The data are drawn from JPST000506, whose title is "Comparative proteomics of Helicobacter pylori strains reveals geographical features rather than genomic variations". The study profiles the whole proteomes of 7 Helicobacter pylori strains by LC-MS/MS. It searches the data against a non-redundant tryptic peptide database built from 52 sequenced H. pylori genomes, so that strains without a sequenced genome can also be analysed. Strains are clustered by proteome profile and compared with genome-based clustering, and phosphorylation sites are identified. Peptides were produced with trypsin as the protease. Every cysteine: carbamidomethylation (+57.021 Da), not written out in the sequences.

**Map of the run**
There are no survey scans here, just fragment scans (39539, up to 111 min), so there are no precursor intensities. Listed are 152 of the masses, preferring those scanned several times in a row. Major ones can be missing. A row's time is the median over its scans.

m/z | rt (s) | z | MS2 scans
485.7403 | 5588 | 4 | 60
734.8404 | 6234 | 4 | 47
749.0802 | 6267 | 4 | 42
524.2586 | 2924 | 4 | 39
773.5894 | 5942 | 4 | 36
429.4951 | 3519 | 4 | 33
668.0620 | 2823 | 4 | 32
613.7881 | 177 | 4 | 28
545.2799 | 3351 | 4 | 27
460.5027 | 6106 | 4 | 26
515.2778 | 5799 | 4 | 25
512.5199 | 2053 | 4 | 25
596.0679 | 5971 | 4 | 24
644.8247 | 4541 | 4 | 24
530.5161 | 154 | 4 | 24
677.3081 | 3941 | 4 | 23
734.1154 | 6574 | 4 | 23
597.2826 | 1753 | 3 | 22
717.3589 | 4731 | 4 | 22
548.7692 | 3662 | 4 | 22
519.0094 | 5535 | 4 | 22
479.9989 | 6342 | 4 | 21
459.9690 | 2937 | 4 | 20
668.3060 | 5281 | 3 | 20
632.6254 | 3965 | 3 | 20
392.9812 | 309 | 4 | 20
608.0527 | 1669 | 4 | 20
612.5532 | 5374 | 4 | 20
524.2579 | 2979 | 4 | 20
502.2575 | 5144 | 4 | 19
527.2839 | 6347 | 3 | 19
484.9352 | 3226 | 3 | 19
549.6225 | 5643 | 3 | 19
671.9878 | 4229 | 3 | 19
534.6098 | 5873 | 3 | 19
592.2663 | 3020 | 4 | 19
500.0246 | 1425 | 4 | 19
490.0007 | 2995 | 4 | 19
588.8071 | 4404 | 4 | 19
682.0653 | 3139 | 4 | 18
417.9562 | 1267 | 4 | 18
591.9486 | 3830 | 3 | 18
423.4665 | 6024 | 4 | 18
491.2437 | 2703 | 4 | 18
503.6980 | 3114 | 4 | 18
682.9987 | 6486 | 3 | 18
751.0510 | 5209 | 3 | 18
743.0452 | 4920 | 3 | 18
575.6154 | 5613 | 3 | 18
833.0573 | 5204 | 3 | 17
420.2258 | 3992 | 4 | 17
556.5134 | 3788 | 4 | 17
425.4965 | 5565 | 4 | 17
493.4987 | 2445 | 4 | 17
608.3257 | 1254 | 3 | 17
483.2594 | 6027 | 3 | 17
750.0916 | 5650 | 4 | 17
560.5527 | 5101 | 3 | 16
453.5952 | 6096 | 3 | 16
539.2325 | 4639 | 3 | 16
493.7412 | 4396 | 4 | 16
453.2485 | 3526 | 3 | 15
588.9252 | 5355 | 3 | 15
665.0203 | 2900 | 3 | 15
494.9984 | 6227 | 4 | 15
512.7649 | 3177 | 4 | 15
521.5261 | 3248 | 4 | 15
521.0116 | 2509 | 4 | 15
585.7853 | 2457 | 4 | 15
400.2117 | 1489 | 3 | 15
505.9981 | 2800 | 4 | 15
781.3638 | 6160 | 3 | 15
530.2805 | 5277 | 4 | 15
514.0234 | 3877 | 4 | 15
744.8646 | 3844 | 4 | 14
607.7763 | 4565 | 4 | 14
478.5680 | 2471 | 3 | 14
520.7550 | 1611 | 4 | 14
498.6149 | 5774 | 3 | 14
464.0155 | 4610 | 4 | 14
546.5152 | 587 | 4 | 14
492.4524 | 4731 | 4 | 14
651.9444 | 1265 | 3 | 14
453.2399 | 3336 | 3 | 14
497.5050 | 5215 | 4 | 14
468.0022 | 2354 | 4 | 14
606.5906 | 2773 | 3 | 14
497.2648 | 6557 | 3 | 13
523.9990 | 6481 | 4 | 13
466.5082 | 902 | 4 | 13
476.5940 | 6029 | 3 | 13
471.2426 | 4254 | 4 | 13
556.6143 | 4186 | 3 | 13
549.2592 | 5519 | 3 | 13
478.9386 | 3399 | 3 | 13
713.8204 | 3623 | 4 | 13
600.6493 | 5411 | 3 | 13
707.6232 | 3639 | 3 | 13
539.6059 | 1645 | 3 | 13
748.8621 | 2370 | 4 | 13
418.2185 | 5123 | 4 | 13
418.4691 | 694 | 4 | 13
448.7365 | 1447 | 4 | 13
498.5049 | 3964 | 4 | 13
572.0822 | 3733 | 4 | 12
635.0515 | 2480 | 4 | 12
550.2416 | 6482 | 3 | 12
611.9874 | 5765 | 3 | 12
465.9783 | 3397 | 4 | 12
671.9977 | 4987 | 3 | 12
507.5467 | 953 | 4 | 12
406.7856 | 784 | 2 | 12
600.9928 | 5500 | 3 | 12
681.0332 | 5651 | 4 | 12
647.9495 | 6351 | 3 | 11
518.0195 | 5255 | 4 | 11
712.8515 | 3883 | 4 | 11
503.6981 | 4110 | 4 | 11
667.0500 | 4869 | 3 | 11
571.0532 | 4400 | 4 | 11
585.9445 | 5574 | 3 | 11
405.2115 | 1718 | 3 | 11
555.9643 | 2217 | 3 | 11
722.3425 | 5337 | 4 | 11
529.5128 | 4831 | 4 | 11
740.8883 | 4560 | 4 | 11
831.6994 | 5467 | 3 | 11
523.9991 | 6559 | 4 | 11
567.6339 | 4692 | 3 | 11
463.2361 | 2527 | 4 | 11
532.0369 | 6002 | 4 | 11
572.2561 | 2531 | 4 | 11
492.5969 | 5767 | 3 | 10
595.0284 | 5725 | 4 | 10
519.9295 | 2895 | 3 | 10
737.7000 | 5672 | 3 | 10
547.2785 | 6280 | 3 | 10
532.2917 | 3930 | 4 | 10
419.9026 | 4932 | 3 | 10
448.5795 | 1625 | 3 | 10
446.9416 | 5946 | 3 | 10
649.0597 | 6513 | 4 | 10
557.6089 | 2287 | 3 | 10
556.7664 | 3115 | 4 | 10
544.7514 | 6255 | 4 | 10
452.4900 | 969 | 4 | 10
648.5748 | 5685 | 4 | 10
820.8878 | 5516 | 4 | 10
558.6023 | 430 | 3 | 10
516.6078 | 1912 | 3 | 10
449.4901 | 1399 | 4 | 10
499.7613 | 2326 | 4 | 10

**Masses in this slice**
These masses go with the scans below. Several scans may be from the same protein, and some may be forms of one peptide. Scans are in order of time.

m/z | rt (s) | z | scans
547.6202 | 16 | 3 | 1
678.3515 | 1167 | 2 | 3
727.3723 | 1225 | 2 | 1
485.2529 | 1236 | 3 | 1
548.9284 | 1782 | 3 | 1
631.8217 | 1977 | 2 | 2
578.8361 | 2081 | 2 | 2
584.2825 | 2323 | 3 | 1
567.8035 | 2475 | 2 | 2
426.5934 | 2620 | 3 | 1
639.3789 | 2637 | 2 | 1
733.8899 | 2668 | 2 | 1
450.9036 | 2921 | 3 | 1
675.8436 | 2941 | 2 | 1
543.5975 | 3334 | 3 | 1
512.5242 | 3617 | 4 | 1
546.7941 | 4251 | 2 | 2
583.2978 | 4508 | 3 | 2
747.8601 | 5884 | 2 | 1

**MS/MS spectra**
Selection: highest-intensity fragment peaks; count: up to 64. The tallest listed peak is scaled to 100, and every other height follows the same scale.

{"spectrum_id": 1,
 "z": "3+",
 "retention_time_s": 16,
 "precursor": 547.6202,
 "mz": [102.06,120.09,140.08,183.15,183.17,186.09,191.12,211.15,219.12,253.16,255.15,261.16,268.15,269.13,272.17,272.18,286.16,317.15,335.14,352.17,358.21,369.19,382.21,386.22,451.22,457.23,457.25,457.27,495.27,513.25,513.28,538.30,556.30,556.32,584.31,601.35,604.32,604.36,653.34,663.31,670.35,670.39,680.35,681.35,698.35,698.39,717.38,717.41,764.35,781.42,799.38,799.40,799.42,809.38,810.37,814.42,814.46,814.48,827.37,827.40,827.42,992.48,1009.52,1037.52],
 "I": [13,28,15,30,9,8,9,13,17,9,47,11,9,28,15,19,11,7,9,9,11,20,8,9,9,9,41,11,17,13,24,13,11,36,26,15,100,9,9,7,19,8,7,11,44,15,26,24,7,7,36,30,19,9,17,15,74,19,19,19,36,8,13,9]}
Explained peaks:
* 272.17 = y2
* 386.22 = y3
* 457.25 = y4
* 604.32 = y5
* 717.41 = y6
* 814.46 = y7
* 286.16 = b2
* 513.28 = b4
* 584.31 = b5
* 698.35 = b6
* 827.40 = b7
* 1037.52 = b9
* 255.15 = y2-NH3
* 369.19 = y3-NH3
* 268.15 = b2-H2O
* 269.13 = b2-NH3
* 382.21 = b3-NH3
* 191.12 = b3-H2O^2
* 495.27 = b4-H2O
* 680.35 = b6-H2O
* 681.35 = b6-NH3
* 809.38 = b7-H2O
* 810.37 = b7-NH3
* 556.32 = a5
* 799.40 = a7
* 219.12 = int FA
* 261.16 = int LF
* 358.21 = int PLF
Proposed peptide: ERLNANEPLFANPR
How sure: secure, 99%
Protein: DNA ligase (ligA, O25336)

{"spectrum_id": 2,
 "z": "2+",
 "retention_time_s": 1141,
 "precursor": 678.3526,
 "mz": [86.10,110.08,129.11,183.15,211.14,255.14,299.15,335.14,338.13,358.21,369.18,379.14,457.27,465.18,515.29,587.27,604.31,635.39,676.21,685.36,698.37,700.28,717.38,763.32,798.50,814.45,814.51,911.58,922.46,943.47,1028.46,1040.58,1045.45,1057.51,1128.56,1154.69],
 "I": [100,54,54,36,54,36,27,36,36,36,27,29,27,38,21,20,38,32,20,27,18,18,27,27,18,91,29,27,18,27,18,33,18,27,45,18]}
Explained peaks:
* 604.31 = y5
* 717.38 = y6
* 943.47 = y8
* 1057.51 = y9
* 1128.56 = y10
* 255.14 = y2-NH3
* 369.18 = y3-NH3
* 587.27 = y5-NH3
* 358.21 = int PLF
* 129.11 = imm R
Proposed peptide: LNANEPLFANPR
How sure: secure, 99%
Protein: DNA ligase (ligA, O25336)

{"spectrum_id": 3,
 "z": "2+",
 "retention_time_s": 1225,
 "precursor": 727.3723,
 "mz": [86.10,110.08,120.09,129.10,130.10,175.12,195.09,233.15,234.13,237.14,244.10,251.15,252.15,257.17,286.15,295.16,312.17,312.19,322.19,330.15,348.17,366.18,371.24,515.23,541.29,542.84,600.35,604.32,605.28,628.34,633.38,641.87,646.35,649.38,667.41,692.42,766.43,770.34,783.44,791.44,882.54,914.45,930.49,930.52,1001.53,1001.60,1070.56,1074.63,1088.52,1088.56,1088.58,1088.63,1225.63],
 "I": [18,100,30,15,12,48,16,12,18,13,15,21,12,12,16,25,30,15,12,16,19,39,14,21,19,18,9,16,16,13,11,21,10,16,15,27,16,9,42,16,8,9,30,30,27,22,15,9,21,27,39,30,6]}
Explained peaks:
* 175.12 = y1
* 312.17 = y2
* 783.44 = y7
* 930.52 = y8
* 1001.53 = y9
* 1088.58 = y10
* 1225.63 = y11
* 366.18 = b3
* 295.16 = y2-NH3
* 766.43 = y7-NH3
* 1070.56 = y10-H2O
* 604.32 = y11-H2O^2
* 348.17 = b3-H2O
Proposed peptide: DLHSAFGSTIIHR
How sure: secure, 99%
Protein: ABC transporter ATP-binding protein (HGK51_07090, A0ABD7CF21)

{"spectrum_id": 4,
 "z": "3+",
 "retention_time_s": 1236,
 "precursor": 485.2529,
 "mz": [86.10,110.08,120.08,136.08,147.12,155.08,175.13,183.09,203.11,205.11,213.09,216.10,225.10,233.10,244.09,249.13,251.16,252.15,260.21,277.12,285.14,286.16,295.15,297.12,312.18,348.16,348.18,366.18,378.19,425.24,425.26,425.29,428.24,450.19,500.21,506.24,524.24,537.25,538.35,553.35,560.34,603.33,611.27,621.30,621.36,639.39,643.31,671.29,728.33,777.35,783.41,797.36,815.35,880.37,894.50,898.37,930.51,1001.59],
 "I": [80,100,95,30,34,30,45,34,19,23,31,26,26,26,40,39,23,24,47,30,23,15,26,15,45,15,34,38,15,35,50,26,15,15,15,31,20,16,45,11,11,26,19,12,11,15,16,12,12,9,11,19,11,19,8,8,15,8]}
The same neutral mass as scan 3, at another charge and at about the same time. Recurring here: that scan's b3, y1 and y8.
Explained peaks:
* 175.13 = y1
* 312.18 = y2
* 425.26 = y3
* 538.35 = y4
* 639.39 = y5
* 930.51 = y8
* 1001.59 = y9
* 366.18 = b3
* 524.24 = b5
* 671.29 = b6
* 728.33 = b7
* 815.35 = b8
* 295.15 = y2-NH3
* 621.36 = y5-H2O
* 348.16 = b3-H2O
* 506.24 = b5-H2O
* 797.36 = b8-H2O
* 643.31 = a6
Proposed peptide: DLHSAFGSTIIHR
How sure: secure, 99%
Protein: ABC transporter ATP-binding protein (HGK51_07090, A0ABD7CF21)

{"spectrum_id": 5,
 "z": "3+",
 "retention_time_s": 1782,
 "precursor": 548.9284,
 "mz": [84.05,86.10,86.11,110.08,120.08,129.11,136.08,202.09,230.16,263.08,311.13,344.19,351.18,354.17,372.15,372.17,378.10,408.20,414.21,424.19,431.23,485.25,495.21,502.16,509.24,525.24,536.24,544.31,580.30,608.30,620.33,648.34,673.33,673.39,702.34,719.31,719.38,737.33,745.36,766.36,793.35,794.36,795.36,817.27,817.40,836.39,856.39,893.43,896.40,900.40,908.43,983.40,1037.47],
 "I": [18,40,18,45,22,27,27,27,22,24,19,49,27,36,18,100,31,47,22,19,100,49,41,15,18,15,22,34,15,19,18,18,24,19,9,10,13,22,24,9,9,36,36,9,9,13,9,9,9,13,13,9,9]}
Explained peaks:
* 351.18 = y3
* 408.20 = y4
* 495.21 = y5
* 608.30 = y6
* 737.33 = y7
* 900.40 = y8
* 525.24 = y13^3
* 372.17 = b3
* 485.25 = b4
* 745.36 = b6
* 908.43 = b7
* 1037.47 = b8
* 344.19 = y4-CH4SO
* 431.23 = y5-CH4SO
* 544.31 = y6-CH4SO
* 719.31 = y7-H2O
* 354.17 = b3-H2O
* 414.21 = int YHL
Proposed peptide: AYHLYPYELSGGM(ox)K
How sure: secure, 99%
Protein: ABC transporter ATP-binding protein (HGK51_07090, A0ABD7CF21)

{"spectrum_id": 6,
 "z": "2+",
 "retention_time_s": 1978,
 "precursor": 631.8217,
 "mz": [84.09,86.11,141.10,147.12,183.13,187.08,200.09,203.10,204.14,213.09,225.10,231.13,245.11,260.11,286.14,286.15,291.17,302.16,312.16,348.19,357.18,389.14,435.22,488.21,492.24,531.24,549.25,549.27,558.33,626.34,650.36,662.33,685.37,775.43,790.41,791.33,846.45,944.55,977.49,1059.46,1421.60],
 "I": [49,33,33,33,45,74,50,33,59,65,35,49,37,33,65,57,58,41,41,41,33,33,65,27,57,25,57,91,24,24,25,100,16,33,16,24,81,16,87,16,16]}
Explained peaks:
* 147.12 = y1
* 204.14 = y2
* 291.17 = y3
* 348.19 = y4
* 435.22 = y5
* 492.24 = y6
* 549.27 = y7
* 662.33 = y8
* 775.43 = y9
* 846.45 = y10
* 977.49 = y11
* 187.08 = b2
* 286.14 = b3
* 488.21 = b5
* 531.24 = y7-H2O
* 302.16 = int VMA
Proposed peptide: GEVMAILGGSGSGK
How sure: secure, 99%
Protein: ABC transporter ATP-binding protein (HGK51_07090, A0ABD7CF21)

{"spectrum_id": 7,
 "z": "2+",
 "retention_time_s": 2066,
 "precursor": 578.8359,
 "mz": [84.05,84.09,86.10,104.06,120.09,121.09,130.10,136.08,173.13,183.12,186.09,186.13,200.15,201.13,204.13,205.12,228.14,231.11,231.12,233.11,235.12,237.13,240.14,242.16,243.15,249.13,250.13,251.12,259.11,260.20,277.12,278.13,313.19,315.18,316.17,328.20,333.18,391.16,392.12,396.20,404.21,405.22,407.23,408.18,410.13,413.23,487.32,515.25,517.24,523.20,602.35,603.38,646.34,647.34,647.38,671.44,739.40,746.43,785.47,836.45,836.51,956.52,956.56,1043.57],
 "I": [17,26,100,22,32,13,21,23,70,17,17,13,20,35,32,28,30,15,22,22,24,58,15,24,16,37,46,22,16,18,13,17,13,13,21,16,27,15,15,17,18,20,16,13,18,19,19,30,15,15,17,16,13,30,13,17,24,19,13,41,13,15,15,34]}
Explained peaks:
* 260.20 = y2
* 487.32 = y4
* 671.44 = y6
* 785.47 = y7
* 956.56 = y9
* 1043.57 = y10
* 201.13 = b2
* 183.12 = b2-H2O
* 240.14 = b3-H2O
* 173.13 = a2
Proposed peptide: ISGNNALNILK
How sure: secure, 99%
Protein: a variant or close relative of tRNA modification GTPase MnmE (mnmE, Q9ZJG6)

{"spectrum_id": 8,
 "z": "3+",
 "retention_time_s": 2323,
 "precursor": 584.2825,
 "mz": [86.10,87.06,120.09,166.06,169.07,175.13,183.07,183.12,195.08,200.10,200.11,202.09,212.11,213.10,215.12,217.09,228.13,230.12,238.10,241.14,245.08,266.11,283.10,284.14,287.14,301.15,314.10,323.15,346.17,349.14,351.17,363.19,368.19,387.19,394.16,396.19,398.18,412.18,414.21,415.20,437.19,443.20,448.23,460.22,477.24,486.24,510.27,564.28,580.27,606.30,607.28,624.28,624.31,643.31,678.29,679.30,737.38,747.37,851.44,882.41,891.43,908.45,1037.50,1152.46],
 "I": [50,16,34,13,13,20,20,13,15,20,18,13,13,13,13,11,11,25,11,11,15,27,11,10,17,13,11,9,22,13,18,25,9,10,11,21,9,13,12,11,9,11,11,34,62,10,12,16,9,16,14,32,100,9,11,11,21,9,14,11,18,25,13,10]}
Explained peaks:
* 363.19 = y3
* 477.24 = y4
* 624.31 = y5
* 737.38 = y6
* 851.44 = y7
* 908.45 = y8
* 1037.50 = y9
* 200.10 = b2
* 301.15 = b3
* 486.24 = b5
* 346.17 = y3-NH3
* 460.22 = y4-NH3
* 230.12 = y4-H2O^2
* 606.30 = y5-H2O
* 607.28 = y5-NH3
* 891.43 = y8-NH3
* 183.07 = b2-NH3
* 412.18 = b4-NH3
* 882.41 = b9-H2O
* 287.14 = int TQG
Proposed peptide: AQTQGLDEGNLFNSTR
How sure: secure, 99%
Protein: ABC transporter ATP-binding protein (HGK51_07090, A0ABD7CF21)

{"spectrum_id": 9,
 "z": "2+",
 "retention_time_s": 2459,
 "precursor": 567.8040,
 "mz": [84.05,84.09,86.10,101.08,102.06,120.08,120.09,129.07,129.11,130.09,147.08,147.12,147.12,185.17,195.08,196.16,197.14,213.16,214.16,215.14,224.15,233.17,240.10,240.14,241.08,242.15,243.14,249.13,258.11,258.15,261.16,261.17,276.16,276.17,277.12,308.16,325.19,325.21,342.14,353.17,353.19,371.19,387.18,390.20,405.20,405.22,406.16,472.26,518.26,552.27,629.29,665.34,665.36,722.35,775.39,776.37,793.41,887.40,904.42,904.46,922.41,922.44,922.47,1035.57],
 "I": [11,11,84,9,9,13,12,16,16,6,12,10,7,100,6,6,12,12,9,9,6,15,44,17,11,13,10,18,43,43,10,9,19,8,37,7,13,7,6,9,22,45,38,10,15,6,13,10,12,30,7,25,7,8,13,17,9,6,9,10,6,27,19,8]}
Explained peaks:
* 147.12 = y1
* 276.16 = y2
* 405.20 = y3
* 552.27 = y4
* 665.36 = y5
* 793.41 = y6
* 922.44 = y7
* 1035.57 = y8
* 518.26 = y8^2
* 213.16 = b2
* 129.11 = y1-H2O
* 258.15 = y2-H2O
* 387.18 = y3-H2O
* 775.39 = y6-H2O
* 776.37 = y6-NH3
* 904.46 = y7-H2O
* 185.17 = a2
* 353.19 = int IEQ-H2O
* 371.19 = int IEQ
* 390.20 = int LFE
* 406.16 = int FEE
Proposed peptide: VIEQLFEEK
How sure: secure, 99%
Protein: DNA ligase (ligA, O25336)

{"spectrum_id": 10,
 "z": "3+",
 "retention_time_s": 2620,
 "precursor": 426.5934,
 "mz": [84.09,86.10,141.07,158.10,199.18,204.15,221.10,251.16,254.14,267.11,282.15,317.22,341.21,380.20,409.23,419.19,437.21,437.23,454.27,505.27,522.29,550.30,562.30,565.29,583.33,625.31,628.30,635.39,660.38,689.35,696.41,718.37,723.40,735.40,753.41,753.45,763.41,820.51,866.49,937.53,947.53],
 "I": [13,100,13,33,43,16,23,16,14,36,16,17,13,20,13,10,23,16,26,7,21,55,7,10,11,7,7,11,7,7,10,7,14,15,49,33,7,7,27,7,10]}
Explained peaks:
* 317.22 = y3
* 454.27 = y4
* 583.33 = y5
* 696.41 = y6
* 753.41 = y7
* 866.49 = y8
* 937.53 = y9
* 341.21 = b3
* 565.29 = y5-H2O
* 735.40 = y7-H2O
* 199.18 = a2
* 437.21 = int GIEH
Proposed peptide: LINALGIEHIGK
How sure: secure, 99%
Protein: DNA ligase (ligA, O25336)

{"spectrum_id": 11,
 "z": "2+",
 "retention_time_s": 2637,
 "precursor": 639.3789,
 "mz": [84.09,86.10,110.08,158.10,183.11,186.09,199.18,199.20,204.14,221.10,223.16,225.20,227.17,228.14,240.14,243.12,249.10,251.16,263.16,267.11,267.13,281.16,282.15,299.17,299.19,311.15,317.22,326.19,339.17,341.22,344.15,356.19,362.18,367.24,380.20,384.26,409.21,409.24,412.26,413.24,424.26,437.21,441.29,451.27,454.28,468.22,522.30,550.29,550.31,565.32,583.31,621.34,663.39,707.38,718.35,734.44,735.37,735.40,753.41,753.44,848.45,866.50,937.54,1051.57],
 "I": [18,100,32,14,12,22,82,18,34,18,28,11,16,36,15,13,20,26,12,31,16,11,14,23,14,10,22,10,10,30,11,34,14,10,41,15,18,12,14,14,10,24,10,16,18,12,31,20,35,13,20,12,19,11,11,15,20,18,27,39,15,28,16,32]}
The same neutral mass as scan 10, at another charge and at about the same time. The peaks in common include scan 10's b3, y3, y4, y8 and y9.
Explained peaks:
* 204.14 = y2
* 317.22 = y3
* 454.28 = y4
* 583.31 = y5
* 753.44 = y7
* 866.50 = y8
* 937.54 = y9
* 1051.57 = y10
* 227.17 = b2
* 341.22 = b3
* 412.26 = b4
* 735.40 = y7-H2O
* 565.32 = b6-NH3
* 199.18 = a2
* 384.26 = a4
* 299.17 = int INA
* 356.19 = int NALG
* 362.18 = int IEH-H2O
* 380.20 = int IEH
* 413.24 = int LGIE
* 437.21 = int GIEH
Proposed peptide: LINALGIEHIGK
How sure: secure, 99%
Protein: DNA ligase (ligA, O25336)

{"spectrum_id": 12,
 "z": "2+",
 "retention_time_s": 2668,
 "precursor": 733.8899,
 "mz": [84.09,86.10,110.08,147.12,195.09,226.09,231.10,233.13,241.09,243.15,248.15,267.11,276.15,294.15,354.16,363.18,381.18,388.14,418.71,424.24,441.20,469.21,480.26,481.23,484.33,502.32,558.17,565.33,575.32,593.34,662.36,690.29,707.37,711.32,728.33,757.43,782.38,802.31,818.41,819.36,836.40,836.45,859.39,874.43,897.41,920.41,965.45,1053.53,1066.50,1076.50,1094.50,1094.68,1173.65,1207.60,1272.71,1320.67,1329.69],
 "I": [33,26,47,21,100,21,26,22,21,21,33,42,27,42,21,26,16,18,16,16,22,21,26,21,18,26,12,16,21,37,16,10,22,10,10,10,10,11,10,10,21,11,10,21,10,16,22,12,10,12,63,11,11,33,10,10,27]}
Explained peaks:
* 147.12 = y1
* 502.32 = y4
* 874.43 = y7
* 1173.65 = y10
* 1272.71 = y11
* 1329.69 = y12
* 195.09 = b2
* 294.15 = b3
* 381.18 = b4
* 480.26 = b5
* 593.34 = b6
* 707.37 = b7
* 836.45 = b8
* 418.71 = b8^2
* 965.45 = b9
* 1094.50 = b10
* 1207.60 = b11
* 1320.67 = b12
* 484.33 = y4-H2O
* 276.15 = b3-H2O
* 363.18 = b4-H2O
* 575.32 = b6-H2O
* 818.41 = b8-H2O
* 1076.50 = b10-H2O
* 1066.50 = a10
* 388.14 = int EEE
Proposed peptide: HGVSVLNEEELLK
How sure: secure, 99%
Protein: DNA ligase (ligA, O25336)

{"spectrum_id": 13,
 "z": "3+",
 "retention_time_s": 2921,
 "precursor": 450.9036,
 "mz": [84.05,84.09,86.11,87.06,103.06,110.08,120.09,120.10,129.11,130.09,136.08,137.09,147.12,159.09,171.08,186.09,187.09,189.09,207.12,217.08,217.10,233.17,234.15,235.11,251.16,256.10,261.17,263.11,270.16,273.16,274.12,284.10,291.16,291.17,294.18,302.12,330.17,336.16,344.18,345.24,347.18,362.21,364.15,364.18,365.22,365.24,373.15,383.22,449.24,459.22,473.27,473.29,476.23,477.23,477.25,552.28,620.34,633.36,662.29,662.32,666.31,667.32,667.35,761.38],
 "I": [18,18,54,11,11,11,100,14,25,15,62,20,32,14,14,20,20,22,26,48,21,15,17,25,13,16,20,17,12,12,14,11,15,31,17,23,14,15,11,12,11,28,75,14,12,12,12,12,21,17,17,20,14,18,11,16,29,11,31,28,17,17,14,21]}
Explained peaks:
* 234.15 = y2
* 291.16 = y3
* 362.21 = y4
* 476.23 = y5
* 662.32 = y7
* 761.38 = y8
* 217.08 = b2
* 364.15 = b3
* 477.23 = b4
* 273.16 = y3-H2O
* 137.09 = y3-H2O^2
* 344.18 = y4-H2O
* 459.22 = b4-H2O
* 189.09 = a2
* 336.16 = a3
* 449.24 = a4
Proposed peptide: TDFLIVGENAGSK
How sure: secure, 99%
Protein: a variant or close relative of DNA ligase (ligA, O25336)

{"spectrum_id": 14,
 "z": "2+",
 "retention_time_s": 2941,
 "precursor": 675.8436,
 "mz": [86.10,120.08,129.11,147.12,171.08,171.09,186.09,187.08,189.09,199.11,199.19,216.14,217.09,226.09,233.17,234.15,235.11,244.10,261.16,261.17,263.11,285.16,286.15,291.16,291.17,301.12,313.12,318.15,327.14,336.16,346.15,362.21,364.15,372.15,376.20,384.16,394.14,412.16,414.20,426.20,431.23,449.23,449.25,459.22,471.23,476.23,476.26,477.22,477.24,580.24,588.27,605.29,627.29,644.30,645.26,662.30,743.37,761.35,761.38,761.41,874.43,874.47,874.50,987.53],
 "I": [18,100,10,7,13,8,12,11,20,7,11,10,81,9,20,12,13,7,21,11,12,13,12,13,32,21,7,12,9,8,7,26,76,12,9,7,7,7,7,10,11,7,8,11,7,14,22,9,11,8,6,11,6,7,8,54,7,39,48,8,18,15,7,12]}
The same neutral mass as scan 13, in a different charge state and at about the same time. The peaks in common include that scan's b2, b3, y2, y3, y4, y7 and y8.
Explained peaks:
* 234.15 = y2
* 291.16 = y3
* 362.21 = y4
* 476.26 = y5
* 605.29 = y6
* 662.30 = y7
* 761.38 = y8
* 874.47 = y9
* 987.53 = y10
* 217.09 = b2
* 364.15 = b3
* 477.24 = b4
* 588.27 = y6-NH3
* 644.30 = y7-H2O
* 645.26 = y7-NH3
* 743.37 = y8-H2O
* 346.15 = b3-H2O
* 459.22 = b4-H2O
* 189.09 = a2
* 336.16 = a3
* 449.25 = a4
* 233.17 = int FL-CO
* 235.11 = int DF-CO
* 261.16 = int FL
* 263.11 = int DF
* 286.15 = int VGE
* 301.12 = int GEN
* 372.15 = int GENA
Proposed peptide: TDFLIVGENAGSK
How sure: secure, 99%
Protein: a variant or close relative of DNA ligase (ligA, O25336)

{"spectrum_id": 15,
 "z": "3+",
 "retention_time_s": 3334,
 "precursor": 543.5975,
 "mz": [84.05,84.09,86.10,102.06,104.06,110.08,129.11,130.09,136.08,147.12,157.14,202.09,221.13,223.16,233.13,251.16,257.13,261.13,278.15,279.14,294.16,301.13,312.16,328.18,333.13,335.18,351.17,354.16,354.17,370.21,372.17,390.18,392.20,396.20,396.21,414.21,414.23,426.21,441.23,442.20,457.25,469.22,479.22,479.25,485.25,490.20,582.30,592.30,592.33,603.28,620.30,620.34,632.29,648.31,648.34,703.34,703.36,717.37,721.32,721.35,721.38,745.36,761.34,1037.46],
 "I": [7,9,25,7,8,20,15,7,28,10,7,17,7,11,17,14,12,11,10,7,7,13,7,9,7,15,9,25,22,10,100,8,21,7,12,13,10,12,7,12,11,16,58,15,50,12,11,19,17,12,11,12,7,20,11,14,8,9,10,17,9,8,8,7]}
Relative to scan 5, this peptide measures about 15.99 Da lighter. Shared peaks include scan 5's b3, b4, b6 and b8. Shifted by that mass: scan 5's y3 to 335.18, y4 to 392.20, y5 to 479.22, y6 to 592.30, y7 to 721.35.
Explained peaks:
* 147.12 = y1
* 278.15 = y2
* 335.18 = y3
* 392.20 = y4
* 479.22 = y5
* 592.30 = y6
* 721.35 = y7
* 372.17 = b3
* 485.25 = b4
* 648.31 = b5
* 745.36 = b6
* 1037.46 = b8
* 261.13 = y2-NH3
* 703.34 = y7-H2O
* 620.30 = y11-H2O^2
* 354.16 = b3-H2O
* 457.25 = a4
* 717.37 = a6
* 301.13 = int YH
* 414.21 = int YHL
Proposed peptide: AYHLYPYELSGGMK
How sure: secure, 99%
Protein: ABC transporter ATP-binding protein (HGK51_07090, A0ABD7CF21)

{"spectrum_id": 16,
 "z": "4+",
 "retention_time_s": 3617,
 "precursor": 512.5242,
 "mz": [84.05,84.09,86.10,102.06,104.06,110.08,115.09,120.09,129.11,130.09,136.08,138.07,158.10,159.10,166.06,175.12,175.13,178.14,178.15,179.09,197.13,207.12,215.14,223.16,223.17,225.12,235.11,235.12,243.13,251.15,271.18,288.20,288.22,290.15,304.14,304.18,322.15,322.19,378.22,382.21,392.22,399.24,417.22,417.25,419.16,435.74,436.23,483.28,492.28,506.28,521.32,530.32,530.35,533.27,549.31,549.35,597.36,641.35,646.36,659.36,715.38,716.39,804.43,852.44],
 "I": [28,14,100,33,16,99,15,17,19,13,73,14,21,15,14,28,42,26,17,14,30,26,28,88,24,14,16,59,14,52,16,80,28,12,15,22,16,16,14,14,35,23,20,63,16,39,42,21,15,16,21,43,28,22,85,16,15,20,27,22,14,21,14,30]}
Explained peaks:
* 175.12 = y1
* 288.20 = y2
* 417.25 = y3
* 530.32 = y4
* 659.36 = y5
* 716.39 = y6
* 251.15 = b2
* 322.19 = b3
* 436.23 = b4
* 549.31 = b5
* 646.36 = b6
* 392.22 = b7^2
* 435.74 = b8^2
* 492.28 = b9^2
* 271.18 = y2-NH3
* 399.24 = y3-H2O
* 641.35 = y5-H2O
* 304.18 = b3-H2O
* 852.44 = b8-H2O
* 483.28 = b9-H2O^2
* 223.16 = a2
* 521.32 = a5
* 207.12 = int PH-CO
* 235.11 = int AY
* 235.12 = int PH
* 243.13 = int EI
* 304.14 = int PHS-H2O
* 322.15 = int PHS
* 129.11 = imm R
Proposed peptide: HIANIPHSIAYNGEIEIR
How sure: secure, 99%
Protein: a variant or close relative of DNA ligase (ligA, O25336)

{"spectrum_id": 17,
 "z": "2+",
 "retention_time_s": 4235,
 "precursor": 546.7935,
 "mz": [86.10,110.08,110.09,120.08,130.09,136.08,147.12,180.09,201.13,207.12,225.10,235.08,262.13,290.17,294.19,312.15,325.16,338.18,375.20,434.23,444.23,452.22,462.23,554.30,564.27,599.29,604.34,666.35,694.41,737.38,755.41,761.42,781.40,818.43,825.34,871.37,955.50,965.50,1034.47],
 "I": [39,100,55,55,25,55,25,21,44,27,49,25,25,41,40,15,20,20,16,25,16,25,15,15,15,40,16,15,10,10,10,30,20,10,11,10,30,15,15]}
Explained peaks:
* 294.19 = y2
* 755.41 = y6
* 955.50 = y8
* 225.10 = b2
* 338.18 = b3
* 452.22 = b4
* 599.29 = b5
* 737.38 = y6-H2O
* 434.23 = b4-H2O
* 781.40 = b7-H2O
* 110.08 = a1
* 375.20 = int LNF
* 462.23 = int SLNF
Proposed peptide: HSLNFLSFK
How sure: secure, 99%
Protein: DNA ligase (ligA, O25336)

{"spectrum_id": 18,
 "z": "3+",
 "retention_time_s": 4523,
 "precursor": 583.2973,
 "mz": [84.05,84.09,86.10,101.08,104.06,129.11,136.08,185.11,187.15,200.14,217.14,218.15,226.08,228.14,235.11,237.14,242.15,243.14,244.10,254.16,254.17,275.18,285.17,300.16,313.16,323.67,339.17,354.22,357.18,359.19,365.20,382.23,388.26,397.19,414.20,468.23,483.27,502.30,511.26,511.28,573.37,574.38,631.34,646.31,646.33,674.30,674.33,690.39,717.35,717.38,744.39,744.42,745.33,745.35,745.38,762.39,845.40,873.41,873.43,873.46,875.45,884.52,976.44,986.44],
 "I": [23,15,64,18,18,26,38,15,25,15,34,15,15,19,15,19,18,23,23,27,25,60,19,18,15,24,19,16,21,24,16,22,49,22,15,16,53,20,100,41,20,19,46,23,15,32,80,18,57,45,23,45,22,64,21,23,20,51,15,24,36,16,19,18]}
Explained peaks:
* 218.15 = y2
* 275.18 = y3
* 388.26 = y4
* 502.30 = y5
* 631.34 = y6
* 744.42 = y7
* 875.45 = y8
* 254.16 = b2
* 382.23 = b3
* 511.26 = b4
* 674.33 = b5
* 745.35 = b6
* 873.43 = b7
* 200.14 = y2-H2O
* 243.14 = y5-NH3^2
* 237.14 = b2-NH3
* 365.20 = b3-NH3
* 986.44 = b8-H2O
* 354.22 = a3
* 483.27 = a4
* 646.33 = a5
* 717.38 = a6
* 242.15 = int LGA
* 339.17 = int LEN-H2O
* 357.18 = int LEN
* 414.20 = int ENLG
* 129.11 = imm R
Proposed peptide: PRQEYAQMLENLGAK
How sure: secure, 99%
Protein: DNA ligase (ligA, O25336)

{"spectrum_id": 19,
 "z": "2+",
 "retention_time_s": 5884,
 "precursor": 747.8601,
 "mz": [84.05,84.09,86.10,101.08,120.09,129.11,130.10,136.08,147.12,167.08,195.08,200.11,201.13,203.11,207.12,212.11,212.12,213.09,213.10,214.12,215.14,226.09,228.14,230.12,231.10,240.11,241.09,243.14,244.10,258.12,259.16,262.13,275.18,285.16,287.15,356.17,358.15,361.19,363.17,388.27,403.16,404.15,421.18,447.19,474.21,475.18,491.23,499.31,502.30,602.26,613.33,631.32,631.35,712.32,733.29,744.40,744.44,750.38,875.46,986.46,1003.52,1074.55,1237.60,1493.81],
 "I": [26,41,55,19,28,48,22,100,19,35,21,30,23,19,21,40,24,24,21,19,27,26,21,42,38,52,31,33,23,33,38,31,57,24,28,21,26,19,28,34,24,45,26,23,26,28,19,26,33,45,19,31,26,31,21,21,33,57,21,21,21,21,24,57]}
Against scan 18, the neutral mass is about 253.16 Da lighter. Shared peaks include that scan's y3, y4, y5, y7 and y8.
Explained peaks:
* 147.12 = y1
* 275.18 = y3
* 388.27 = y4
* 502.30 = y5
* 631.35 = y6
* 744.44 = y7
* 875.46 = y8
* 1003.52 = y9
* 1074.55 = y10
* 1237.60 = y11
* 258.12 = b2
* 421.18 = b3
* 201.13 = y2-NH3
* 613.33 = y6-H2O
* 986.46 = y9-NH3
* 240.11 = b2-H2O
* 241.09 = b2-NH3
* 403.16 = b3-H2O
* 404.15 = b3-NH3
* 474.21 = b4-H2O
* 475.18 = b4-NH3
* 602.26 = b5-H2O
* 733.29 = b6-H2O
* 230.12 = a2
* 285.16 = int NLG
* 363.17 = int YAQ
Proposed peptide: QEYAQMLENLGAK
How sure: secure, 99%
Protein: DNA ligase (ligA, O25336)

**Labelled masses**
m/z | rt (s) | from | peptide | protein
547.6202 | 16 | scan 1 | ERLNANEPLFANPR | ligA
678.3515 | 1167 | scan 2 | LNANEPLFANPR | ligA
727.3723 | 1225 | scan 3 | DLHSAFGSTIIHR | ABC transporter ATP-binding protein (A0ABD7CF21)
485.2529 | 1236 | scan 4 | DLHSAFGSTIIHR | ABC transporter ATP-binding protein (A0ABD7CF21)
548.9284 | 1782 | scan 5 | AYHLYPYELSGGM(ox)K | ABC transporter ATP-binding protein (A0ABD7CF21)
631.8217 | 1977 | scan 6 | GEVMAILGGSGSGK | ABC transporter ATP-binding protein (A0ABD7CF21)
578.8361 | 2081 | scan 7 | ISGNNALNILK | a variant or close relative of mnmE
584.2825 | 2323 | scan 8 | AQTQGLDEGNLFNSTR | ABC transporter ATP-binding protein (A0ABD7CF21)
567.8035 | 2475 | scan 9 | VIEQLFEEK | ligA
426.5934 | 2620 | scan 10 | LINALGIEHIGK | ligA
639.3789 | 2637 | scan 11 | LINALGIEHIGK | ligA
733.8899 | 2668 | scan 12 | HGVSVLNEEELLK | ligA
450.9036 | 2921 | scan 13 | TDFLIVGENAGSK | a variant or close relative of ligA
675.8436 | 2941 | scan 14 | TDFLIVGENAGSK | a variant or close relative of ligA
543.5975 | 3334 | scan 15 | AYHLYPYELSGGMK | ABC transporter ATP-binding protein (A0ABD7CF21)
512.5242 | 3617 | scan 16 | HIANIPHSIAYNGEIEIR | a variant or close relative of ligA
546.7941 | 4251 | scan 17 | HSLNFLSFK | ligA
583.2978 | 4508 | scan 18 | PRQEYAQMLENLGAK | ligA
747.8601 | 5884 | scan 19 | QEYAQMLENLGAK | ligA

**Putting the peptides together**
- Scans 1, 2, 9, 10, 11, 12, 13, 14, 16, 17, 18 and 19: 10 peptides of DNA ligase (ligA, O25336) or of its close relatives.
- Scans 3, 4, 5, 6, 8 and 15: 4 peptides of ABC transporter ATP-binding protein (HGK51_07090, A0ABD7CF21). These scans cover residues 14-26, 35-48, 139-152 and 238-253 of its 261 residues.